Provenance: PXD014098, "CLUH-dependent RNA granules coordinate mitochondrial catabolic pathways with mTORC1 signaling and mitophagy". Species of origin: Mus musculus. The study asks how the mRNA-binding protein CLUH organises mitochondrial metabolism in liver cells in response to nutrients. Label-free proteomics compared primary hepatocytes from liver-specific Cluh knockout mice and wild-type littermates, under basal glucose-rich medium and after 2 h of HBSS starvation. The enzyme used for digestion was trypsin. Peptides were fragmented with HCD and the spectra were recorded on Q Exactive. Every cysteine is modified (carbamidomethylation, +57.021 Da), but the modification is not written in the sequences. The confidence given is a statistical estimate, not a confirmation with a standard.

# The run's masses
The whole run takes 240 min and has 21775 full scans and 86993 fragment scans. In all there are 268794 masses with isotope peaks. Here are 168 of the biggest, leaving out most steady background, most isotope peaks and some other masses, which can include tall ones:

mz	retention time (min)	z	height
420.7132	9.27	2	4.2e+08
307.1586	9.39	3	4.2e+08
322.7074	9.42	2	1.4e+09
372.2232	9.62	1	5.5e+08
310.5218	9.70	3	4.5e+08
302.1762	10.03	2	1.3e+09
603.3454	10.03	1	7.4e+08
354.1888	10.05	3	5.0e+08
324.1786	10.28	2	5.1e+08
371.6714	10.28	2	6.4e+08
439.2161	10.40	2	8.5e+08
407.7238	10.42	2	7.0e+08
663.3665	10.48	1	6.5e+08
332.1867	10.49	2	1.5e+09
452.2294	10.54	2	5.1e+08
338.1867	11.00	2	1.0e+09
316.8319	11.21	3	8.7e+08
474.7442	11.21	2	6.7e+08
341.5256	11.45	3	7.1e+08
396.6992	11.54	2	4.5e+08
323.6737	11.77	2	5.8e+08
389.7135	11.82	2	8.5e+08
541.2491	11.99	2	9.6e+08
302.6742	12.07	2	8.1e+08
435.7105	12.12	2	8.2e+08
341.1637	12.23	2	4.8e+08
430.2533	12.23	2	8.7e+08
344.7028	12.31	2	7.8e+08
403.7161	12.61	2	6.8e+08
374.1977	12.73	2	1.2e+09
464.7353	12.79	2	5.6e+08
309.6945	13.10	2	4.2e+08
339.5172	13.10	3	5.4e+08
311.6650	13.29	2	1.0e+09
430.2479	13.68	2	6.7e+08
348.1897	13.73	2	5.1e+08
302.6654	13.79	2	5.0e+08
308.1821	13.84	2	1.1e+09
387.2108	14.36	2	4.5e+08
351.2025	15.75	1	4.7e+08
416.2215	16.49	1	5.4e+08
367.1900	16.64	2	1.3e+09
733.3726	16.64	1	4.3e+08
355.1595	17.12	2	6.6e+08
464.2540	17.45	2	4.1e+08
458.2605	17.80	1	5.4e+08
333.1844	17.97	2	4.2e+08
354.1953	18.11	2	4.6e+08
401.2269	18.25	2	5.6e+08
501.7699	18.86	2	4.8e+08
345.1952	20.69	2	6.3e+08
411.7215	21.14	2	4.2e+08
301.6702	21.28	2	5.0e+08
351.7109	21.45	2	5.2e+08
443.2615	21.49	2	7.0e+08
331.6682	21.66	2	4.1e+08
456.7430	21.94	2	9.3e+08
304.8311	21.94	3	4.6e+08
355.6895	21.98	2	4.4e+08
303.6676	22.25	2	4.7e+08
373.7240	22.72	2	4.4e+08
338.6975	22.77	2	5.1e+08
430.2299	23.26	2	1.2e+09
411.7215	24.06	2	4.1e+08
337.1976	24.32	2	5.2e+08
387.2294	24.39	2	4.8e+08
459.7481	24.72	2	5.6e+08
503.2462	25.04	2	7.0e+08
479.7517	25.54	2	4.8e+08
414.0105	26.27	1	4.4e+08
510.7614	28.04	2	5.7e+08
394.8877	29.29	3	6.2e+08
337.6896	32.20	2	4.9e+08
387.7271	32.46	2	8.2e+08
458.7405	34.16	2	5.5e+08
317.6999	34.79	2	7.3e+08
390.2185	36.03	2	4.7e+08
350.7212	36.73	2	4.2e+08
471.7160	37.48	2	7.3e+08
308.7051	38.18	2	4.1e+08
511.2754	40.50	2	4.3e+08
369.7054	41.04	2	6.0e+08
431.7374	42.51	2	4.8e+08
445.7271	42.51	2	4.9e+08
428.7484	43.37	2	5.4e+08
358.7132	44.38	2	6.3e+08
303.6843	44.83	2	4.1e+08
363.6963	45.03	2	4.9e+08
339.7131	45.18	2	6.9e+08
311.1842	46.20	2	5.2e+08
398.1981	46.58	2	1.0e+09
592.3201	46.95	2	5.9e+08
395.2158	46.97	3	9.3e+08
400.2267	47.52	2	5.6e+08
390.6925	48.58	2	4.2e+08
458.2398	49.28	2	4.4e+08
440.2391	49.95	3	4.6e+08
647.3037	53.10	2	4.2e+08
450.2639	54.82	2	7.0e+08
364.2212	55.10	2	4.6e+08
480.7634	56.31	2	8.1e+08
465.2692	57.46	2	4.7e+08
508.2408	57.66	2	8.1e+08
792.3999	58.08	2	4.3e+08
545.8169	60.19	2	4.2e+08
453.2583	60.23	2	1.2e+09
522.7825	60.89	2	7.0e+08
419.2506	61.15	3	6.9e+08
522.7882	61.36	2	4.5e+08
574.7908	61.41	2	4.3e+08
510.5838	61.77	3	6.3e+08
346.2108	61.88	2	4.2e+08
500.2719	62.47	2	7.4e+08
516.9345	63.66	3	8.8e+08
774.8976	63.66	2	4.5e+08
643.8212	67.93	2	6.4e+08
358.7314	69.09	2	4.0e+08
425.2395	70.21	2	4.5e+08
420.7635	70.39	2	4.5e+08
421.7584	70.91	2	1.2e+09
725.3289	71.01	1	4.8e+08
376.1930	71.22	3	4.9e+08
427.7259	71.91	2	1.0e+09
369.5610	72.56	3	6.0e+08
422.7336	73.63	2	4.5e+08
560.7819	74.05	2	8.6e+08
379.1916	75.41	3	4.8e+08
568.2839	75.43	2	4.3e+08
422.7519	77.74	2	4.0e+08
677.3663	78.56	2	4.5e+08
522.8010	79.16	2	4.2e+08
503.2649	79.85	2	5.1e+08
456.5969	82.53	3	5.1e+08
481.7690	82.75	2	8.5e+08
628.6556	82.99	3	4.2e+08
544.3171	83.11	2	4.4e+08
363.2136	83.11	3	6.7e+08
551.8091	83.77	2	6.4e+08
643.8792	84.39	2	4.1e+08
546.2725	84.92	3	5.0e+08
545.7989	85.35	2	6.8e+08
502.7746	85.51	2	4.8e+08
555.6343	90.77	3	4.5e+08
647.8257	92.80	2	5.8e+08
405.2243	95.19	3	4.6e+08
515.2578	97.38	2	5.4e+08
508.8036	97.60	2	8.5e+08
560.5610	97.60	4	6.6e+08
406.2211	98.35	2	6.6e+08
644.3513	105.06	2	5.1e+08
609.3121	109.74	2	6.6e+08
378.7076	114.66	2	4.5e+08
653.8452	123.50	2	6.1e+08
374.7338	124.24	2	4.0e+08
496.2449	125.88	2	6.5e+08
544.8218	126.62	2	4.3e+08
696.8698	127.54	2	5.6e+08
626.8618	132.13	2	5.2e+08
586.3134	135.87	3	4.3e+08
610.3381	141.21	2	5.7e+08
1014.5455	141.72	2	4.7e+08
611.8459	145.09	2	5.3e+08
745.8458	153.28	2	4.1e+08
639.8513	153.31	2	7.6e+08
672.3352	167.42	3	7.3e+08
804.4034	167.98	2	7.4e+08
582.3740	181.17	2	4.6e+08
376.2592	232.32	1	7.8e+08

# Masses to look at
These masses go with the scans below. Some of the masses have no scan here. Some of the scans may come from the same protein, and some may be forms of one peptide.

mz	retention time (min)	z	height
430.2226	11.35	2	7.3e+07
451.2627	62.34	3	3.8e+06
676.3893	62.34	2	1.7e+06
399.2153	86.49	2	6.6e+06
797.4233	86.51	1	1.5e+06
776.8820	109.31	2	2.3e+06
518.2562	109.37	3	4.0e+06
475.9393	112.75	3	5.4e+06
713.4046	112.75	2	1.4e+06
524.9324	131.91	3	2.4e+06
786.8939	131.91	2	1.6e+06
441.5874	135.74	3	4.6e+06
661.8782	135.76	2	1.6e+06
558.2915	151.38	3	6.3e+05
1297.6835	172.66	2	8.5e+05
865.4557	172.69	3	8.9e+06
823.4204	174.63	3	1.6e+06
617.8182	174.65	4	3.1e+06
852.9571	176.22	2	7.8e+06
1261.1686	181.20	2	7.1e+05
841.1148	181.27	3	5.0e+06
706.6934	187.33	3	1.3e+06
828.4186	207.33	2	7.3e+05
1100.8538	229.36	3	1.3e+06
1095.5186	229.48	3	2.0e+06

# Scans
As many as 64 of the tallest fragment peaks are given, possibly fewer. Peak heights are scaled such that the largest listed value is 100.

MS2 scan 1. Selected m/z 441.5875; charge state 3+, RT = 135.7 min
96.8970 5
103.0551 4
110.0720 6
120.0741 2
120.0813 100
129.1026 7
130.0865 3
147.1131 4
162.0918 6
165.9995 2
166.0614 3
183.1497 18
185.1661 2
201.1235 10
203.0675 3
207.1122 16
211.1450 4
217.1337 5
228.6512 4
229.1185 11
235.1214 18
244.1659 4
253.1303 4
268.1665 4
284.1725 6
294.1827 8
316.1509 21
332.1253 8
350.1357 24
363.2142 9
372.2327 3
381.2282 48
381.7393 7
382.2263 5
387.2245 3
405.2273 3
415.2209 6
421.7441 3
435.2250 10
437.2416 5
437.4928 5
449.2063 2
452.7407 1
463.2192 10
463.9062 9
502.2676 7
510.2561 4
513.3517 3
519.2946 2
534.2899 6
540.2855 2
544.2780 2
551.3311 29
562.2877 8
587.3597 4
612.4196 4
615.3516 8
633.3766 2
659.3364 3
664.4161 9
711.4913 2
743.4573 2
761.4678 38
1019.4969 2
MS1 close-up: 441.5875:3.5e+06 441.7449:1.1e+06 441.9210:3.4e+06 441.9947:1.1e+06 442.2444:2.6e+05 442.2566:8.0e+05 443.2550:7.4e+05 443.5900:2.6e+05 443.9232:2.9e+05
Putative peptide: FSDLVPIGLPHK
Conf.: 0.99
Close rivals: none found
Peak labels:
120.0813 → immonium F
381.2282 → y3
761.4678 → y7
551.3311 → y5
350.1357 → b3
316.1509 → int(SDL)
183.1497 → int(PI-28)
235.1214 → int(PH)
207.1122 → a2
229.1185 → int(DL)
201.1235 → int(DL-28)
463.2192 → b4
435.2250 → a4
363.2142 → y3-18
664.4161 → y6
332.1253 → b3-18
562.2877 → b5
129.1026 → y1-18
284.1725 → y2
534.2899 → a5
110.0720 → immonium H
415.2209 → int(SDLV)
147.1131 → y1
211.1450 → int(PI)
268.1665 → int(PIG)
203.0675 → int(SD)
130.0865 → y1-17
659.3364 → b6
405.2273 → int(GLPH)
544.2780 → b5-18

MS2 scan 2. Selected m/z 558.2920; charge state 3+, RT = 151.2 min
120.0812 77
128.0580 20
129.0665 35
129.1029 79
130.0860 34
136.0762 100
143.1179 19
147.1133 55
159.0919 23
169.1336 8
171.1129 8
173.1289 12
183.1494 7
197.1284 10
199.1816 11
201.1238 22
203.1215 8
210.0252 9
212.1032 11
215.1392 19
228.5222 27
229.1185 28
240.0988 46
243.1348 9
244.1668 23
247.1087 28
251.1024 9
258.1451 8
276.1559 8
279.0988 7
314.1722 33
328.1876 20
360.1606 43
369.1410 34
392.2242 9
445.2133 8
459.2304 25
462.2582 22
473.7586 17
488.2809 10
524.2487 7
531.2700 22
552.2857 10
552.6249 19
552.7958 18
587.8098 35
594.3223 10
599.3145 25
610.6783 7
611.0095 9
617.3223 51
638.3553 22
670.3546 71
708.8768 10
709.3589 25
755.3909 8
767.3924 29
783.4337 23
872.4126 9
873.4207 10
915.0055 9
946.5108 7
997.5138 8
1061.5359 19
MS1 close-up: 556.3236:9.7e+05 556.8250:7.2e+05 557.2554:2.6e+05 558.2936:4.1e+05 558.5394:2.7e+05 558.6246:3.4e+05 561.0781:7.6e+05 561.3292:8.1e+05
Putative peptide: QQELLDYIAHSVEK
Conf.: 0.99
Close rivals: none found
Peak labels:
136.0762 → immonium Y
129.1029 → y1-18
670.3546 → y6
147.1133 → y1
240.0988 → b2-17
587.8098 → y10^2+
130.0860 → y1-17
369.1410 → b3-17
229.1185 → int(LD)
599.3145 → y5
709.3589 → b6-18
783.4337 → y7
201.1238 → int(LD-28)
531.2700 → y9^2+
462.2582 → y4
1061.5359 → y9
215.1392 → int(EL-28)
552.6249 → prec-17^3+
473.7586 → y8^2+
873.4207 → b7-17
552.2857 → prec-18^3+
594.3223 → b5-18
708.8768 → y12^2+
872.4126 → b7-18
251.1024 → int(DY-28)
392.2242 → y7^2+
243.1348 → int(EL)
276.1559 → y2
258.1451 → y2-18
946.5108 → y8
279.0988 → int(DY)

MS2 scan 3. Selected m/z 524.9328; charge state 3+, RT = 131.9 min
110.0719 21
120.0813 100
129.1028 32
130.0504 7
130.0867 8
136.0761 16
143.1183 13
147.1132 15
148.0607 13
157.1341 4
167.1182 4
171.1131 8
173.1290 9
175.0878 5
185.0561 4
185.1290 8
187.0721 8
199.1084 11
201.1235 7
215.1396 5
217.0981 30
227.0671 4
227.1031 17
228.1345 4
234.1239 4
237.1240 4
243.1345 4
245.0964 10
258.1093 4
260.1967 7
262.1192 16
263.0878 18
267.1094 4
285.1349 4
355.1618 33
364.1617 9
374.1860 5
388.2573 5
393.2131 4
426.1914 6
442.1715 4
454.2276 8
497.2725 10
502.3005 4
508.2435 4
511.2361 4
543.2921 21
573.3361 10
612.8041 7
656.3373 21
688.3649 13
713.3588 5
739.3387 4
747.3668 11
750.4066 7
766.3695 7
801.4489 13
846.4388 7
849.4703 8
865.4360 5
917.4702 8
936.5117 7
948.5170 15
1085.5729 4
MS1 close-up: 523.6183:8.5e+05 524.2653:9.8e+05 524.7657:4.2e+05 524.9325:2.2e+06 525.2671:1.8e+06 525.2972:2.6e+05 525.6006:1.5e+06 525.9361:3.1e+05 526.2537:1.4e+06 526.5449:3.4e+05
Putative peptide: FNPEHFLDANGALK
Conf.: 0.99
Close rivals: none found
Peak labels:
120.0813 → immonium F
129.1028 → y1-18
656.3373 → y12^2+
543.2921 → y10^2+
110.0719 → immonium H
227.1031 → int(PE)
262.1192 → b2
948.5170 → y9
147.1132 → y1
801.4489 → y8
688.3649 → y7
199.1084 → int(PE-28)
573.3361 → y6
364.1617 → int(PEH)
130.0867 → y1-17
185.1290 → int(AL)
187.0721 → int(DA)
260.1967 → y2
388.2573 → y4
713.3588 → y13^2+
285.1349 → int(HF)
157.1341 → int(AL-28)
234.1239 → a2
1085.5729 → y10
267.1094 → int(EH)
502.3005 → y5
739.3387 → int(PEHFLD)

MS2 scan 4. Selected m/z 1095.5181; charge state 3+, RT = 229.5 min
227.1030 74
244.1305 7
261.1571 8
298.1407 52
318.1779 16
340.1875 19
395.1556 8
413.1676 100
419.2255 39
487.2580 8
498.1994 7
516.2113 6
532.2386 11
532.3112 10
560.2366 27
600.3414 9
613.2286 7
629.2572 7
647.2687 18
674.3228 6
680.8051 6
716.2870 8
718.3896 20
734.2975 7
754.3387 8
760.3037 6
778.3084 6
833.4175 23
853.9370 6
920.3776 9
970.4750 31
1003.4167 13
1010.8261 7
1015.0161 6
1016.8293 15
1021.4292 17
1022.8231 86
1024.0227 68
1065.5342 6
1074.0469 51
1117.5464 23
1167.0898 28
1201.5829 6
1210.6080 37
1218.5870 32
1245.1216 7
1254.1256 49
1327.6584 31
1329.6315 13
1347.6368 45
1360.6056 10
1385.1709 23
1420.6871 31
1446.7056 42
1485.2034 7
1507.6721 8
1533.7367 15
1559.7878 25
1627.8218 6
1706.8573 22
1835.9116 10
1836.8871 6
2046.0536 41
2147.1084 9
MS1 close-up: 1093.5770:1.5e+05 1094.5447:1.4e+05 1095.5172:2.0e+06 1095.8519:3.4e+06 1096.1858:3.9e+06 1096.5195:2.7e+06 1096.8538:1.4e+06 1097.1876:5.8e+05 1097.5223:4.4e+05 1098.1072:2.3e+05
Putative peptide: SMPEADFSSWTPLEFLVETFHDWITGNK
Conf.: 0.99
Close rivals: none found
Peak labels:
413.1676 → int(PEAD)
1022.8231 → y26^3+
227.1030 → int(PE)
298.1407 → int(PEA)
1074.0469 → y18^2+
1254.1256 → y21^2+
1347.6368 → y11
1446.7056 → y12
2046.0536 → y17
419.2255 → y4
1210.6080 → y20^2+
1218.5870 → y10
1420.6871 → y24^2+
1327.6584 → y22^2+
970.4750 → y8
1167.0898 → y19^2+
560.2366 → int(PEADF)
1559.7878 → y13
1117.5464 → y9
1385.1709 → y23^2+
833.4175 → y7
1706.8573 → y14
718.3896 → y6
340.1875 → int(PLE)
647.2687 → int(PEADFS)
318.1779 → y3
1533.7367 → y26^2+
1329.6315 → y11-18
532.3112 → y5
1835.9116 → y15
600.3414 → int(PLEFL)
2147.1084 → y18
487.2580 → int(PLEF)
261.1571 → y2
613.2286 → b6-18
1485.2034 → y25^2+
244.1305 → y2-17
498.1994 → b5-18
1245.1216 → y21-18^2+
760.3037 → b7-18
778.3084 → b7
1065.5342 → y18-17^2+
853.9370 → y14^2+
1015.0161 → y17-17^2+
674.3228 → y11^2+
516.2113 → b5

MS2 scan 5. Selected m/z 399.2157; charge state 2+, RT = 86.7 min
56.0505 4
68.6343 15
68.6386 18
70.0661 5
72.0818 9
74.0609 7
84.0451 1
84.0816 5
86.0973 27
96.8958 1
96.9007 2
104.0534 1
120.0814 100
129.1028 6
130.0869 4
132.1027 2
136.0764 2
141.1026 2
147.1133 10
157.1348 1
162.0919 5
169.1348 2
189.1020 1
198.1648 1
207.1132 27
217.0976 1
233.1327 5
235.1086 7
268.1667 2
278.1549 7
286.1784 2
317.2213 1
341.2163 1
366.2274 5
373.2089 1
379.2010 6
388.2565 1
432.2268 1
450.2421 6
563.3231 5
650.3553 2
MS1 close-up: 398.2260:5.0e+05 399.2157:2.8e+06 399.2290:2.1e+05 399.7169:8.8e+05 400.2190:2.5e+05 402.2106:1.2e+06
Putative peptide: FSLATMK
Conf.: 0.99
Close rivals: none found
Peak labels:
120.0814 → immonium F
207.1132 → a2
86.0973 → immonium L/I
147.1133 → y1
235.1086 → b2
74.0609 → immonium T
278.1549 → y2
129.1028 → y1-18
450.2421 → y4
379.2010 → y3
563.3231 → y5
84.0816 → immonium K-17
130.0869 → y1-17
650.3553 → y6
268.1667 → int(LAT-18)
286.1784 → int(LAT)
104.0534 → immonium M
373.2089 → int(SLAT)
432.2268 → y4-18
217.0976 → b2-18

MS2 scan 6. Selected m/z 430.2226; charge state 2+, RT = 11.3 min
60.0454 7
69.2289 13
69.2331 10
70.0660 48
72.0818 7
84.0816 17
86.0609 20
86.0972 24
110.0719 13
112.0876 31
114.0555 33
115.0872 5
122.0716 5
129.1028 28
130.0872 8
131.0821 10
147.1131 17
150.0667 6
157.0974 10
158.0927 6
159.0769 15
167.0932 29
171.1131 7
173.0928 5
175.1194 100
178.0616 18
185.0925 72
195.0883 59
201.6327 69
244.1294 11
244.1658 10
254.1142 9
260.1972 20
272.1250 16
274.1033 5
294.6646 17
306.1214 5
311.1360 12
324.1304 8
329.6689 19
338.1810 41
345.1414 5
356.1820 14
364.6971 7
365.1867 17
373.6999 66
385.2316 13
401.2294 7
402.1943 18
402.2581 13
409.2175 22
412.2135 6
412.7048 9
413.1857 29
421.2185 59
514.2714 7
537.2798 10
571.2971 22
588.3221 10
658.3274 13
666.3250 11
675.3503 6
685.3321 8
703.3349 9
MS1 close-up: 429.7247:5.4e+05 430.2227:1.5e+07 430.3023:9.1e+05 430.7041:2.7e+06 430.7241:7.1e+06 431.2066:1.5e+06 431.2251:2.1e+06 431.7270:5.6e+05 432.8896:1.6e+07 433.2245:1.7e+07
Putative peptide: [+42.0106]-AASGEARR
Conf.: 0.99
Close rivals: none found
Peak labels:
175.1194 → y1
185.0925 → b2
373.6999 → y7^2+
421.2185 → prec-18^2+
338.1810 → y6^2+
114.0555 → b1
112.0876 → immonium R-17
571.2971 → y5-17
86.0609 → a1
329.6689 → y6-17^2+
365.1867 → y7-17^2+
294.6646 → y5^2+
272.1250 → b3
159.0769 → int(AS)
385.2316 → y3-17
658.3274 → y6-17
402.2581 → y3
311.1360 → b4-18
244.1294 → a3
157.0974 → a2
588.3221 → y5
131.0821 → int(AS-28)
254.1142 → b3-18
685.3321 → b7
514.2714 → y4-17
364.6971 → y7-18^2+
60.0454 → immonium S
158.0927 → y1-17
675.3503 → y6
345.1414 → int(ASGE)
274.1033 → int(SGE)

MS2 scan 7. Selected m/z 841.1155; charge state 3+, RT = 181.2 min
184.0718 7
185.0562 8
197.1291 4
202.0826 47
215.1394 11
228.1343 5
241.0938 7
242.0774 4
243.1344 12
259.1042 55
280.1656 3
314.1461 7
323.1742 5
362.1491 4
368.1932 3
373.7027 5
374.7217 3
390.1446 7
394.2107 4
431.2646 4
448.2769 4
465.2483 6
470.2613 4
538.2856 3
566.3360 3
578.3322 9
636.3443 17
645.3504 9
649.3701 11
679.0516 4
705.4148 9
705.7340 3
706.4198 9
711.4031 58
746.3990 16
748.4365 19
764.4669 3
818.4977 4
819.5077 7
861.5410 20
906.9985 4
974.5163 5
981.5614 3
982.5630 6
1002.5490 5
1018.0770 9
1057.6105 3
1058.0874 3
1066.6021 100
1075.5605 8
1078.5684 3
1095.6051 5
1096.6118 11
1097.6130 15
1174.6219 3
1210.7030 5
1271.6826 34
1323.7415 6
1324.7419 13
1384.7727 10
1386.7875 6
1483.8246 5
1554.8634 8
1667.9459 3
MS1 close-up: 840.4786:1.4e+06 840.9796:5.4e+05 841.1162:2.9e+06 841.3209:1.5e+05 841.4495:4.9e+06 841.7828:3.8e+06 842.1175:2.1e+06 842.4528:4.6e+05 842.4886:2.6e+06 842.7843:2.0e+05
Putative peptide: NSGMPPGAAAIAVLPVTLDTPMNRK
Conf.: 0.99
Close rivals: none found
Peak labels:
1066.6021 → y21^2+
259.1042 → b3
202.0826 → b2
1271.6826 → y11
636.3443 → y11^2+
746.3990 → y6
215.1394 → int(TL)
1384.7727 → y12
1018.0770 → y20^2+
645.3504 → y5
1554.8634 → y14
185.0562 → b2-17
1075.5605 → y9
390.1446 → b4
241.0938 → b3-18
184.0718 → b2-18
465.2483 → int(PPGAAA)
323.1742 → y5^2+
1483.8246 → y13
974.5163 → y8
373.7027 → y6^2+
242.0774 → b3-17
197.1291 → int(PV)
394.2107 → int(PPGAA)
362.1491 → a4
1058.0874 → y21-17^2+
1174.6219 → y10
1667.9459 → y15
538.2856 → y9^2+
368.1932 → int(PGAAA)

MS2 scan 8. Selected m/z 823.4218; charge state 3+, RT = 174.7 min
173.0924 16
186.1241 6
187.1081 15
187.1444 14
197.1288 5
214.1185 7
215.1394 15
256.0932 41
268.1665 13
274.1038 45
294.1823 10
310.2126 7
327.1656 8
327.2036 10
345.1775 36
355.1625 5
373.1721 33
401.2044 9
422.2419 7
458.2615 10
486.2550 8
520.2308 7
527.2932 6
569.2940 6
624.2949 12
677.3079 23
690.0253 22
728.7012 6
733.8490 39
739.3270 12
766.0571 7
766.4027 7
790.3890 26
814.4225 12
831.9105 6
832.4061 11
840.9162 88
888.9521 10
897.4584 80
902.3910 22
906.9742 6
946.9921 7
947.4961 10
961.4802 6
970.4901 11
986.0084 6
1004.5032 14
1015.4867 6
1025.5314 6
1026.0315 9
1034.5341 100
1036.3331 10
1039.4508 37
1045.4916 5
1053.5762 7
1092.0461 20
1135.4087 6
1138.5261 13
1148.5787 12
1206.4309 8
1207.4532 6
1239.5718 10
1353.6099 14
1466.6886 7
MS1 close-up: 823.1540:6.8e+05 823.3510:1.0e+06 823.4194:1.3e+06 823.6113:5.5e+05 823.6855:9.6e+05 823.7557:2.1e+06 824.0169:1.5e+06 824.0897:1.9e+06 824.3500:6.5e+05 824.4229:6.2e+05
Putative peptide: ATLDPSAPRDYIDTYLLRMEK
Conf.: 0.90
Close rivals: none found
Peak labels:
1034.5341 → y17^2+
1092.0461 → y18^2+
173.0924 → b2
268.1665 → b3-18
1148.5787 → y19^2+
401.2044 → b4
1026.0315 → y17-18^2+ M+1
1053.5762 → y8
766.0571 → y19^3+
1025.5314 → y17-18^2+
986.0084 → y16^2+
906.9742 → y14^2+
527.2932 → y8^2+

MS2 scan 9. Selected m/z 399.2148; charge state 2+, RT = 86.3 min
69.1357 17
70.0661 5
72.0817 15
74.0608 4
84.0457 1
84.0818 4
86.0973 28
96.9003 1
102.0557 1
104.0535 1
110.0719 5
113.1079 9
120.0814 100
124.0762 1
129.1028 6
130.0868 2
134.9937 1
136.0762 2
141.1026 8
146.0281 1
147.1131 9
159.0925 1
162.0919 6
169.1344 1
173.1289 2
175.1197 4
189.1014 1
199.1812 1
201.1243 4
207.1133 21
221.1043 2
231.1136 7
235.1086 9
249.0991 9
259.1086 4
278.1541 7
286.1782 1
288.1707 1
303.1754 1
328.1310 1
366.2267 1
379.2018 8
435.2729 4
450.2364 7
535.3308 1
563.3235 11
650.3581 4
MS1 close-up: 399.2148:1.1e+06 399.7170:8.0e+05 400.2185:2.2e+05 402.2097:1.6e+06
The same precursor as scan 5 and at about the same time. Recurring here: that scan's b2, y1, y2, y3, y4, y5 and y6.
Putative peptide: FSLATMK
Conf.: 0.99
Close rivals: none found
Peak labels:
120.0814 → immonium F
86.0973 → immonium L/I
207.1133 → a2
563.3235 → y5
147.1131 → y1
235.1086 → b2
379.2018 → y3
450.2364 → y4
278.1541 → y2
129.1028 → y1-18
84.0818 → immonium K-17
201.1243 → int(SL)
650.3581 → y6
74.0608 → immonium T
130.0868 → y1-17
173.1289 → int(SL-28)
286.1782 → int(LAT)
104.0535 → immonium M

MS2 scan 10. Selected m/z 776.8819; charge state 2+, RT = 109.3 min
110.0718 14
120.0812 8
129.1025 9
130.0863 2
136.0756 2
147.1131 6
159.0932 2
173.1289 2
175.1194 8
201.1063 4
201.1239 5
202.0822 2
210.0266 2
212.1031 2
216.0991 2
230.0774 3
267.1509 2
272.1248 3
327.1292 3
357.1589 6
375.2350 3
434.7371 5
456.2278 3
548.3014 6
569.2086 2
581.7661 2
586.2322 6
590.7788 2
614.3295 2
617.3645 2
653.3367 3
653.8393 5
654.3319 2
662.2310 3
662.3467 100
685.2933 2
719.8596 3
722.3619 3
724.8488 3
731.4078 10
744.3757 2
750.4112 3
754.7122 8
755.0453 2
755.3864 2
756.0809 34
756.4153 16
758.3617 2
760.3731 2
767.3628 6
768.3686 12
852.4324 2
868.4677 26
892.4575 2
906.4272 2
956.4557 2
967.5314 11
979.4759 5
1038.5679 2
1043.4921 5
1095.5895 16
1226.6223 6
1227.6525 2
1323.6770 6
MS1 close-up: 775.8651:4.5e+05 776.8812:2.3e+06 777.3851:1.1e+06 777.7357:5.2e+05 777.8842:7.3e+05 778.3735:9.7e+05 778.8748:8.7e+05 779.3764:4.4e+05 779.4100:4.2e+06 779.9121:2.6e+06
Putative peptide: NDPMGAVHNIESLR
Conf.: 0.99
Close rivals: none found
Peak labels:
662.3467 → y12^2+
868.4677 → y7
1095.5895 → y10
110.0718 → immonium H
768.3686 → prec-17^2+
967.5314 → y8
731.4078 → y6
175.1194 → y1
586.2322 → b6
357.1589 → int(PMGA)
548.3014 → y10^2+
1323.6770 → y12
1226.6223 → y11
653.8393 → y12-17^2+
201.1239 → int(SL)
434.7371 → y7^2+
327.1292 → b3
719.8596 → y13^2+
653.3367 → y12-18^2+
375.2350 → y3
456.2278 → int(PMGAV)
230.0774 → b2
617.3645 → y5
1038.5679 → y9
569.2086 → b6-17
173.1289 → int(SL-28)
685.2933 → b7
202.0822 → a2

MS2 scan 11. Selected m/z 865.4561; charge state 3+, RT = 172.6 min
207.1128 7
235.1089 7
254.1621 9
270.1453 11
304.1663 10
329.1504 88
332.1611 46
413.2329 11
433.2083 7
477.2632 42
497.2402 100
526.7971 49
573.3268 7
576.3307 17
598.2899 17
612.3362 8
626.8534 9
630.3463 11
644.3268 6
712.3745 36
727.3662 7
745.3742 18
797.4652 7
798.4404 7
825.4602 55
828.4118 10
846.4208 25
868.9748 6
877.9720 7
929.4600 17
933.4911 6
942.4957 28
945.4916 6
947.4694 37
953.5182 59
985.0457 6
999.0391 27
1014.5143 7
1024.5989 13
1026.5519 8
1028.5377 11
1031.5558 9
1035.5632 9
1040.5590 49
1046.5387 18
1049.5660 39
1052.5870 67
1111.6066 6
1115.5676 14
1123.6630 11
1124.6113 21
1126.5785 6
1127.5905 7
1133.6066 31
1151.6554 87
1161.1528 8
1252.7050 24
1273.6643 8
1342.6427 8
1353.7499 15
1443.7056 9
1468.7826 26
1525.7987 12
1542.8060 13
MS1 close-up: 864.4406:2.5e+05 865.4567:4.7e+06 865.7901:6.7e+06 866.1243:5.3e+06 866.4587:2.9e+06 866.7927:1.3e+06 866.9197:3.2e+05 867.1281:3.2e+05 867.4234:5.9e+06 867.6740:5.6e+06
Putative peptide: RPNSGSLIQVVTTDGKTELTPAYF
Conf.: 0.99
Close rivals: none found
Peak labels:
497.2402 → y4
329.1504 → y2
1151.6554 → b11
1052.5870 → b10
953.5182 → b9
825.4602 → b8
526.7971 → b10^2+
1040.5590 → b20-18^2+
332.1611 → int(PAY)
477.2632 → b9^2+
1049.5660 → b20^2+
712.3745 → b7
1133.6066 → b22^2+
942.4957 → b18^2+
999.0391 → b19^2+
1468.7826 → b14
1252.7050 → b12
1124.6113 → b22-18^2+
576.3307 → b11^2+
598.2899 → y5
1353.7499 → b13
1024.5989 → a10
1525.7987 → b15
1123.6630 → a11
413.2329 → b8^2+
270.1453 → int(TPA)
1443.7056 → y13
626.8534 → b12^2+
254.1621 → b2
1035.5632 → b10-17
877.9720 → b17^2+
1127.5905 → y10 M+1
797.4652 → a8
433.2083 → int(TPAY)
235.1089 → int(AY)
207.1128 → int(AY-28)
868.9748 → b17-18^2+
1126.5785 → y10
933.4911 → b18-18^2+

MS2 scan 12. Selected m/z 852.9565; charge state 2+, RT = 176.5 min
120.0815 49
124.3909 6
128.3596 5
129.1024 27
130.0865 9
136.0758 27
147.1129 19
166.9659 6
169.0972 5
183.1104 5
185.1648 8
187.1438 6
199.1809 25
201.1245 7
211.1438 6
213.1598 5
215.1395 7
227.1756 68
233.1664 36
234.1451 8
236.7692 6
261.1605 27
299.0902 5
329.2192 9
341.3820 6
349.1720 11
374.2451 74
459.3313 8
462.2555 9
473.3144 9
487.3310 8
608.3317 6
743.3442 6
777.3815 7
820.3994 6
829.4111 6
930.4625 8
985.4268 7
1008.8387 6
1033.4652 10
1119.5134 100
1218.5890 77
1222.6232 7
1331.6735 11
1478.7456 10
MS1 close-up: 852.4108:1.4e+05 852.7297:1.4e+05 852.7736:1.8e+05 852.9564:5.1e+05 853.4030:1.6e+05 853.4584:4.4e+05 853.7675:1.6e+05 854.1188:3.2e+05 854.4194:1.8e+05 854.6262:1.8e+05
Putative peptide: ILFIVGENDELLDSK
Conf.: 0.99
Close rivals: none found
Peak labels:
1119.5134 → y10
1218.5890 → y11
374.2451 → b3
227.1756 → b2
120.0815 → immonium F
233.1664 → int(LF-28)
261.1605 → int(LF)
129.1024 → y1-18
199.1809 → a2
147.1129 → y1
1331.6735 → y12
349.1720 → y3
1478.7456 → y13
473.3144 → int(LFIV)
462.2555 → y4
130.0865 → y1-17
459.3313 → a4
185.1648 → int(IV-28)
487.3310 → b4
234.1451 → y2
213.1598 → int(IV)

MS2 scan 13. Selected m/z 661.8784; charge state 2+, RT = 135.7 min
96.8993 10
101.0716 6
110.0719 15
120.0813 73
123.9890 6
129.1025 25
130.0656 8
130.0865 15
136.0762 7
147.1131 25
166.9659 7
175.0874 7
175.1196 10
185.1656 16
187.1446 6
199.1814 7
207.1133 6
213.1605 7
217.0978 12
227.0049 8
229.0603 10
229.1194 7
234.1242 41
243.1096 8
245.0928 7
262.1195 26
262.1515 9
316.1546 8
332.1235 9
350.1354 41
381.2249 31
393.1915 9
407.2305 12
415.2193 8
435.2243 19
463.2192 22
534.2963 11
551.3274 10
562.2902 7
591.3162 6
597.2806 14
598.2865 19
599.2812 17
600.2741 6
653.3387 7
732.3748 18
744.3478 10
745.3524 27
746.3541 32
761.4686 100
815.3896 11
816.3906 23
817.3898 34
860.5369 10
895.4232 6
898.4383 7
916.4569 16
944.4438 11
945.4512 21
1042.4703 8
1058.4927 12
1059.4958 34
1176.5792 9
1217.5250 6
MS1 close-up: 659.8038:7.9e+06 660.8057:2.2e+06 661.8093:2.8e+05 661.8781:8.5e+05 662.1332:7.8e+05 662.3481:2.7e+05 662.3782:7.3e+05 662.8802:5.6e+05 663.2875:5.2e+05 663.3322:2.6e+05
Same neutral mass as scan 1, in a different charge state and at about the same time. The peaks in common include scan 1's b3, b4, b5, y1, y3, y5 and y7.
Putative peptide: FSDLVPIGLPHK
Conf.: 0.99
Close rivals: none found
Peak labels:
761.4686 → y7
120.0813 → immonium F
350.1354 → b3
381.2249 → y3
129.1025 → y1-18
147.1131 → y1
463.2192 → b4
435.2243 → a4
130.0865 → y1-17
110.0719 → immonium H
217.0978 → b2-18
534.2963 → a5
860.5369 → y8
551.3274 → y5
332.1235 → b3-18
415.2193 → int(SDLV)
562.2902 → b5
207.1133 → a2

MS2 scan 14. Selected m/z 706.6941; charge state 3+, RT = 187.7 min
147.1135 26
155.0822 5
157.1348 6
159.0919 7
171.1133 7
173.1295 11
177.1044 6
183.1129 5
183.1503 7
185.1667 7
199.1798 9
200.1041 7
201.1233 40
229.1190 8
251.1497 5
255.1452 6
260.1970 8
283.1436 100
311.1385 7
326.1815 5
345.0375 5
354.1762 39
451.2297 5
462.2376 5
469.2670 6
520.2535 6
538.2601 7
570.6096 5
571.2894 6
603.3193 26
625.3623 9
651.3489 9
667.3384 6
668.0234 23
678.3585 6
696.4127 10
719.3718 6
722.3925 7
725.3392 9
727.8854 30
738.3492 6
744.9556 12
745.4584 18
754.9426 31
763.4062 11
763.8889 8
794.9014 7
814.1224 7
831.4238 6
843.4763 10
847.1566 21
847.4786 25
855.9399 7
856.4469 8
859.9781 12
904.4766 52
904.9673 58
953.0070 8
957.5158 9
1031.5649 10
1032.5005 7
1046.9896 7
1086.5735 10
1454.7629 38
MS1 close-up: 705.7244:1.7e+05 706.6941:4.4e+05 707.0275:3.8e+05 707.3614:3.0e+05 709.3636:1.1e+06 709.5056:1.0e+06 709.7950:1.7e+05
Putative peptide: FYPGQAPSLAENFAEHVLK
Conf.: 0.99
Close rivals: none found
Peak labels:
283.1436 → a2
904.4766 → y17^2+
354.1762 → int(PGQA)
1454.7629 → y13
727.8854 → y13^2+
603.3193 → y17^3+
147.1135 → y1
763.4062 → y14^2+
843.4763 → y7
696.4127 → y6
1086.5735 → y9
957.5158 → y8
625.3623 → y5
260.1970 → y2
856.4469 → y16^2+ M+1
311.1385 → b2
855.9399 → y16^2+
538.2601 → int(PGQAPS)
1032.5005 → b10
719.3718 → y13-17^2+
451.2297 → int(PGQAP)

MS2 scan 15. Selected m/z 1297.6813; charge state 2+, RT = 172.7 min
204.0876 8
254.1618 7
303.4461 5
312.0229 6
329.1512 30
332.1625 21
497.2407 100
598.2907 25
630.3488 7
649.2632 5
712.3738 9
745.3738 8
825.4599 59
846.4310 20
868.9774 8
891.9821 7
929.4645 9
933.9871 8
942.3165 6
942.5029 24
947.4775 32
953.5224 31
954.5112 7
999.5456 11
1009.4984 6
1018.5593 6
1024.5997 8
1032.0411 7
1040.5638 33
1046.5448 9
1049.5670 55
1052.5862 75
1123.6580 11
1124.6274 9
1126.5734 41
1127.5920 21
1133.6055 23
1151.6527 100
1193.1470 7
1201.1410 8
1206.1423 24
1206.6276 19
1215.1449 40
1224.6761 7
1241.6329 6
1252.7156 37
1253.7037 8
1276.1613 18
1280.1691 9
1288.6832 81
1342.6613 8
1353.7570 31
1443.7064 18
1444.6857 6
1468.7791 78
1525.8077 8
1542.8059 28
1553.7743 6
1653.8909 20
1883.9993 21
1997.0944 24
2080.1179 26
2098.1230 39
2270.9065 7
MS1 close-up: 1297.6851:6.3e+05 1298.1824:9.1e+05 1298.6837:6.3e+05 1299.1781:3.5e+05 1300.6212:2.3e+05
Same neutral mass as scan 11, at another charge and at about the same time. Shared peaks include that scan's b18^2+, b20^2+, b22^2+, y2, y4, y5, y10 and y13.
Putative peptide: RPNSGSLIQVVTTDGKTELTPAYF
Conf.: 0.99
Close rivals: none found
Peak labels:
497.2407 → y4
1151.6527 → b11
1288.6832 → prec-18^2+
1468.7791 → b14
1052.5862 → b10
825.4599 → b8
1049.5670 → b20^2+
1126.5734 → y10
1215.1449 → b23^2+
2098.1230 → b20
1252.7156 → b12
1040.5638 → b20-18^2+
953.5224 → b9
1353.7570 → b13
329.1512 → y2
2080.1179 → b20-18
598.2907 → y5
942.5029 → b18^2+
1997.0944 → b19
1206.1423 → b23-18^2+
1133.6055 → b22^2+
332.1625 → int(PAY)
1883.9993 → b18
1653.8909 → b16
1206.6276 → b23-17^2+
1443.7064 → y13
1123.6580 → a11
712.3738 → b7
1024.5997 → a10
933.9871 → b18-17^2+
1525.8077 → b15
868.9774 → b17-18^2+
1342.6613 → y12
254.1618 → b2

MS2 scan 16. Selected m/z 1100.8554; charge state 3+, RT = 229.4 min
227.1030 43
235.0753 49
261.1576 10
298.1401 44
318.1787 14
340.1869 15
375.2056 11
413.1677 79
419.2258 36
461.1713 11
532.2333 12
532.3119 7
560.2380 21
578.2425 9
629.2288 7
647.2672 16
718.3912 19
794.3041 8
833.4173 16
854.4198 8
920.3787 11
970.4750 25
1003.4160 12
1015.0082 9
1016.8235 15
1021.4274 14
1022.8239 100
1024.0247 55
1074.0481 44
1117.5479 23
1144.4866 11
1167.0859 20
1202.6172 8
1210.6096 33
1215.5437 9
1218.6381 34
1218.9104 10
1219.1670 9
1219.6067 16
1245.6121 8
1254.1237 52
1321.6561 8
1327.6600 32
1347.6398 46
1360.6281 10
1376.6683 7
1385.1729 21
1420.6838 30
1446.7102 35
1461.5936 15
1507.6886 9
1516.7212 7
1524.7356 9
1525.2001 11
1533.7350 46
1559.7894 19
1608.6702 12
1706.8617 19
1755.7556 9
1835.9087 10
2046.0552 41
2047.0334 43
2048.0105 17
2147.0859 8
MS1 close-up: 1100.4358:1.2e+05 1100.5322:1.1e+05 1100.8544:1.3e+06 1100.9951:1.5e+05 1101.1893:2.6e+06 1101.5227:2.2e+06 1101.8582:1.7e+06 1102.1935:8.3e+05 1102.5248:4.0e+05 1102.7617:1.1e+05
Relative to scan 4, this peptide measures about 16.01 Da heavier. Recurring here: scan 4's y19^2+, y20^2+, y21^2+, y22^2+, y23^2+, y24^2+, y26^2+ and y26^3+. Moved by the same mass: that scan's b7 to 794.3041.
Putative peptide: SM[+15.9949]PEADFSSWTPLEFLVETFHDWITGNK
Conf.: 0.90
Close rivals: none found
Peak labels:
1022.8239 → y26^3+
413.1677 → int(PEAD)
1254.1237 → y21^2+
235.0753 → b2
1347.6398 → y11
1533.7350 → y26^2+
298.1401 → int(PEA)
1074.0481 → y18^2+
227.1030 → int(PE)
2046.0552 → y17
419.2258 → y4
1446.7102 → y12
1210.6096 → y20^2+
1327.6600 → y22^2+
1420.6838 → y24^2+
970.4750 → y8
1117.5479 → y9
560.2380 → int(PEADF)
1385.1729 → y23^2+
1167.0859 → y19^2+
718.3912 → y6
1706.8617 → y14
1559.7894 → y13
833.4173 → y7
647.2672 → int(PEADFS)
340.1869 → int(PLE)
318.1787 → y3
461.1713 → b4
261.1576 → y2
1835.9087 → y15
1524.7356 → y26-18^2+
1015.0082 → y17-17^2+
2147.0859 → y18
1245.6121 → y21-17^2+
794.3041 → b7
532.3119 → y5
1376.6683 → y23-17^2+
629.2288 → b6-18

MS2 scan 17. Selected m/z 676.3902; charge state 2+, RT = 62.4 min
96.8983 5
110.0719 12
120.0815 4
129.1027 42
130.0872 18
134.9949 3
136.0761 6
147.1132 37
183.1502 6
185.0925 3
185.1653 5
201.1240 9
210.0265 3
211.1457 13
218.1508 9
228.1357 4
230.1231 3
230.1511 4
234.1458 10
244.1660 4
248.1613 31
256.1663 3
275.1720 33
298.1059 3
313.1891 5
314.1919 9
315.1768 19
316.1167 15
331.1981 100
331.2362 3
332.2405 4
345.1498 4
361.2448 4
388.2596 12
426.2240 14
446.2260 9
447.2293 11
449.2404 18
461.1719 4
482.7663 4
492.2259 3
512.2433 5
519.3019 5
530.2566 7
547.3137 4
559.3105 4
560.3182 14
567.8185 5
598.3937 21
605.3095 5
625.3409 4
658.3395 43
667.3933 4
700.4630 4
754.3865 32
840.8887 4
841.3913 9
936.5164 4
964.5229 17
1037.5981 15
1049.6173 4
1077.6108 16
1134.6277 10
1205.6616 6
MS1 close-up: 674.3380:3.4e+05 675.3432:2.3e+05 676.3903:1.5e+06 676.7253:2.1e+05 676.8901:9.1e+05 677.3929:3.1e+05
Putative peptide: ASRPAAAEPLLGAK
Conf.: 0.99
Close rivals: none found
Peak labels:
129.1027 → y1-18
147.1132 → y1
275.1720 → y3
754.3865 → b8
598.3937 → y6
315.1768 → b3
130.0872 → y1-17
964.5229 → b10
1077.6108 → b11
1037.5981 → y11
426.2240 → b9^2+
388.2596 → y4
1134.6277 → b12
201.1240 → y2-17
218.1508 → y2
1205.6616 → b13
567.8185 → b12^2+
519.3019 → y11^2+
1049.6173 → a11
625.3409 → b7
482.7663 → b10^2+
559.3105 → b12-17^2+
667.3933 → prec-18^2+

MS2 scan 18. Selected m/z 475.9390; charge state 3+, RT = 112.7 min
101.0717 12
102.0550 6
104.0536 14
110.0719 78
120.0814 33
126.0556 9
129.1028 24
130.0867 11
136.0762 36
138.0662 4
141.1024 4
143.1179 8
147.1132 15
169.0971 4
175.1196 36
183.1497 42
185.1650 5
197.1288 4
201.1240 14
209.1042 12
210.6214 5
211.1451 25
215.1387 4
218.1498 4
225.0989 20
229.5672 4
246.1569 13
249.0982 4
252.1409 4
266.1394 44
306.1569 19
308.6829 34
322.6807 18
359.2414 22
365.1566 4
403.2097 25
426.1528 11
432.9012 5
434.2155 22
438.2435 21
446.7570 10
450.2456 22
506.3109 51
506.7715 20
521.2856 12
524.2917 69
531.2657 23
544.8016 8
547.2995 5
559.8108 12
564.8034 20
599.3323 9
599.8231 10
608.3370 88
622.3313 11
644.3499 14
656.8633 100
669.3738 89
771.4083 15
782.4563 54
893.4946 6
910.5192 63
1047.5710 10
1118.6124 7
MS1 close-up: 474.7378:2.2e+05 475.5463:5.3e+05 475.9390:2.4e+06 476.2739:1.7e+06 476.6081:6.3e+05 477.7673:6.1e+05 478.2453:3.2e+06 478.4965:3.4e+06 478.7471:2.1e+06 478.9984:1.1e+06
Putative peptide: IPPAHQIYFLAR
Conf.: 0.99
Close rivals: none found
Peak labels:
656.8633 → y11^2+
669.3738 → y5
608.3370 → y10^2+
110.0719 → immonium H
524.2917 → y8^2+
910.5192 → y7
782.4563 → y6
506.3109 → y4
183.1497 → a2
175.1196 → y1
136.0762 → immonium Y
120.0814 → immonium F
211.1451 → b2
403.2097 → int(PPAH)
531.2657 → int(PPAHQ)
434.2155 → int(PAHQ)
450.2456 → int(AHQI)
359.2414 → y3
438.2435 → y11^3+
306.1569 → int(PAH)
322.6807 → b6^2+
644.3499 → b6
246.1569 → y2
559.8108 → y9^2+
101.0717 → immonium Q
209.1042 → int(AH)
1047.5710 → y8
599.8231 → y10-17^2+
1118.6124 → y9
893.4946 → y7-17
547.2995 → int(PAHQI)
141.1024 → int(PA-28)
169.0971 → int(PA)

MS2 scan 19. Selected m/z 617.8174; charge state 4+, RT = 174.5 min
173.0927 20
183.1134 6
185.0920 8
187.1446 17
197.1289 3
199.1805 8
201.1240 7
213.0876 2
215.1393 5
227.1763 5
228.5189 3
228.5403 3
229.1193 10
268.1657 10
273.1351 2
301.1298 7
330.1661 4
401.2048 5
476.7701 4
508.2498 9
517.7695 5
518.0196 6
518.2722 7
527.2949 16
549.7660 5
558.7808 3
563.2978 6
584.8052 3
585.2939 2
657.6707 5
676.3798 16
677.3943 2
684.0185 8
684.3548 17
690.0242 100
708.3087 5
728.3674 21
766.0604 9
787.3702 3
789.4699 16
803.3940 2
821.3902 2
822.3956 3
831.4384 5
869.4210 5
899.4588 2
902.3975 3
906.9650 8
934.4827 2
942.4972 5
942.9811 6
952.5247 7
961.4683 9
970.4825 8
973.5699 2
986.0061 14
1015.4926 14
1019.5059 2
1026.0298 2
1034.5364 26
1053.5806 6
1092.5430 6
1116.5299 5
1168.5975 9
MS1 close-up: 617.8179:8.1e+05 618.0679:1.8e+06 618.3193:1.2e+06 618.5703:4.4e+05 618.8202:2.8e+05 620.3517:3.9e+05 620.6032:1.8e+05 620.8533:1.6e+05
Same neutral mass as scan 8, in a different charge state and at about the same time. Recurring here: that scan's b2, b4, y8, y8^2+, y14^2+, y16^2+, y17^2+ and y19^3+.
Putative peptide: ATLDPSAPRDYIDTYLLRMEK
Conf.: 0.99
Close rivals: none found
Peak labels:
690.0242 → y17^3+
1034.5364 → y17^2+
728.3674 → y18^3+
173.0927 → b2
187.1446 → int(TL-28)
527.2949 → y8^2+
789.4699 → y6
676.3798 → y5
986.0061 → y16^2+
268.1657 → b3-18
229.1193 → int(LD)
1168.5975 → y9
766.0604 → y19^3+
199.1805 → int(LL-28)
906.9650 → y14^2+
185.0920 → int(PS)
952.5247 → y7
201.1240 → int(LD-28)
1053.5806 → y8
563.2978 → y4
215.1393 → int(TL)
401.2048 → b4
657.6707 → y16^3+
227.1763 → int(LL)
942.4972 → y15^2+
330.1661 → int(TLD)
476.7701 → y7^2+
584.8052 → y9^2+
197.1289 → int(TL-18)
585.2939 → b6
1026.0298 → y17-17^2+
213.0876 → int(DP)

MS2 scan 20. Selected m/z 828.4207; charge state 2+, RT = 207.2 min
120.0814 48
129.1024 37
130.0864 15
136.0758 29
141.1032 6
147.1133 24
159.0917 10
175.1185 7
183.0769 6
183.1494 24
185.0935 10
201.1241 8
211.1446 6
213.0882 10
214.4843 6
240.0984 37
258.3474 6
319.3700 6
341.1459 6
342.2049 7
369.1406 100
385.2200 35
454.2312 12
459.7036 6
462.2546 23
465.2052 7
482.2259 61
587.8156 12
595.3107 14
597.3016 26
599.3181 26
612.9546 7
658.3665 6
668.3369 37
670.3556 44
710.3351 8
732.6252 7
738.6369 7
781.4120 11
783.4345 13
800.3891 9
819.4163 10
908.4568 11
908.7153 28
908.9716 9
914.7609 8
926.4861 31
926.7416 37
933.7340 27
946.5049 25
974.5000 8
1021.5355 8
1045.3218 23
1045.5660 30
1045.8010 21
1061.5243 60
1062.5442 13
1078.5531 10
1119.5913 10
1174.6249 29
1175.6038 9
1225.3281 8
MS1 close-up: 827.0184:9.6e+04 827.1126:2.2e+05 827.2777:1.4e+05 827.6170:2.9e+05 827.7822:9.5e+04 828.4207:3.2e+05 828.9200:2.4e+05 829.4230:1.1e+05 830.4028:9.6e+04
Against scan 2, the neutral mass is about 17.03 Da lighter. Recurring here: scan 2's y1, y4, y5, y6, y7, y8, y9 and y10^2+.
Putative peptide: [-17.0265]-QQELLDYIAHSVEK
Conf.: 0.99
Close rivals: none found
Peak labels:
369.1406 → b3
482.2259 → b4
1061.5243 → y9
670.3556 → y6
240.0984 → b2
129.1024 → y1-18
136.0758 → immonium Y
1174.6249 → y10
599.3181 → y5
946.5049 → y8
147.1133 → y1
462.2546 → y4
130.0864 → y1-17
595.3107 → b5
783.4345 → y7
454.2312 → a4
587.8156 → y10^2+
819.4163 → prec-18^2+
710.3351 → b6
342.2049 → int(LLD)
465.2052 → b4-17
341.1459 → a3

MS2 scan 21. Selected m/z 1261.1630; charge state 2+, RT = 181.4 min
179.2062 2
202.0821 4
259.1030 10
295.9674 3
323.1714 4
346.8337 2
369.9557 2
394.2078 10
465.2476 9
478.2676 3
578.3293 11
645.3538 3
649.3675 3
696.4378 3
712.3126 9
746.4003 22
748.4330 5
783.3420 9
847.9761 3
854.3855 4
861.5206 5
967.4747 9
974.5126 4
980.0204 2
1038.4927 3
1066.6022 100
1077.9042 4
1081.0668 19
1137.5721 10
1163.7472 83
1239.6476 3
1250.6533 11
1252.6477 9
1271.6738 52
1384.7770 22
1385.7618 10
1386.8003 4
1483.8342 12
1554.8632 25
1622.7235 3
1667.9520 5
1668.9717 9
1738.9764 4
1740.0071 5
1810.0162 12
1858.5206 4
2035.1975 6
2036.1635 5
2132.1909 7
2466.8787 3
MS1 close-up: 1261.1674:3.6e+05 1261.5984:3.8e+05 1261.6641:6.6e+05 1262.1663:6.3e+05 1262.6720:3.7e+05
The same neutral mass as scan 7, at another charge and at about the same time. The peaks in common include that scan's y6, y8, y11, y12, y13, y14, y15 and y21^2+.
Putative peptide: NSGMPPGAAAIAVLPVTLDTPMNRK
Conf.: 0.99
Close rivals: none found
Peak labels:
1066.6022 → y21^2+
1271.6738 → y11
1554.8632 → y14
1384.7770 → y12
746.4003 → y6
1483.8342 → y13
1810.0162 → y17
1250.6533 → b14
394.2078 → int(PPGAA)
1137.5721 → b13
259.1030 → b3
712.3126 → b8
1252.6477 → prec-17^2+
967.4747 → b11
465.2476 → int(PPGAAA)
783.3420 → b9
2132.1909 → y21
1667.9520 → y15
1738.9764 → y16
202.0821 → b2
974.5126 → y8
854.3855 → b10
323.1714 → int(PPGA)
645.3538 → y5
1038.4927 → b12

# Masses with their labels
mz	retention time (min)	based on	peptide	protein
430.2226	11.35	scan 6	[+42.0106]-AASGEARR	Qdpr
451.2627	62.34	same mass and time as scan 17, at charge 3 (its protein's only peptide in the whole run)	ASRPAAAEPLLGAK	Sft2d3 (rests on one peptide)
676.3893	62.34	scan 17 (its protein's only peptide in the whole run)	ASRPAAAEPLLGAK	Sft2d3 (rests on one peptide)
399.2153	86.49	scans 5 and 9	FSLATMK	Cyp2b9
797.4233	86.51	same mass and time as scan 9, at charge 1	FSLATMK	Cyp2b9
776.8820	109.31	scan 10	NDPMGAVHNIESLR	Bcs1l
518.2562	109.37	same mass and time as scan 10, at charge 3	NDPMGAVHNIESLR	Bcs1l
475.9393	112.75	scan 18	IPPAHQIYFLAR	Cyp2b9
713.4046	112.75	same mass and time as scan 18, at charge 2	IPPAHQIYFLAR	Cyp2b9
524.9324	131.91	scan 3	FNPEHFLDANGALK	Cyp2b9 (or a close relative)
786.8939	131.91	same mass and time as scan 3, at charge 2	FNPEHFLDANGALK	Cyp2b9 (or a close relative)
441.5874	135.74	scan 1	FSDLVPIGLPHK	Cyp2b9
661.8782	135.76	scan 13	FSDLVPIGLPHK	Cyp2b9
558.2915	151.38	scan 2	QQELLDYIAHSVEK	Cyp2b9
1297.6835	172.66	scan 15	RPNSGSLIQVVTTDGKTELTPAYF	Qdpr
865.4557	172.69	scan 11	RPNSGSLIQVVTTDGKTELTPAYF	Qdpr
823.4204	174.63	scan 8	ATLDPSAPRDYIDTYLLRMEK	Cyp2b9
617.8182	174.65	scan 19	ATLDPSAPRDYIDTYLLRMEK	Cyp2b9
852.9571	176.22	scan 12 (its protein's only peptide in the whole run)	ILFIVGENDELLDSK	Acnat1 (rests on one peptide)
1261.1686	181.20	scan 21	NSGMPPGAAAIAVLPVTLDTPMNRK	Qdpr
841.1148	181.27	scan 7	NSGMPPGAAAIAVLPVTLDTPMNRK	Qdpr
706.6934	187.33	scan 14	FYPGQAPSLAENFAEHVLK	Bcs1l
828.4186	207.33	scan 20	[-17.0265]-QQELLDYIAHSVEK	Cyp2b9
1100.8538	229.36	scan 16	SM[+15.9949]PEADFSSWTPLEFLVETFHDWITGNK	Qdpr
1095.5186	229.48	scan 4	SMPEADFSSWTPLEFLVETFHDWITGNK	Qdpr

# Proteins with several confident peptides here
- Scans 1, 2, 3, 5, 8, 9, 13, 18, 19 and 20: 6 peptides of Cytochrome P450 2B9 (Cyp2b9, P12790). These scans cover residues 127-133, 238-251, 254-274, 359-370, 408-421 and 480-491 of its 491 residues. 1 of the peptides could also come from a close relative.
- Scans 4, 6, 7, 11, 15, 16 and 21: 4 peptides of Dihydropteridine reductase (Qdpr, Q8BVI4). These scans cover residues 2-9 and 165-241 of its 241 residues.
- Scans 10 and 14: 2 peptides of Mitochondrial chaperone BCS1 (Bcs1l, Q9CZP5). These scans cover residues 368-386 and 405-418 of its 418 residues.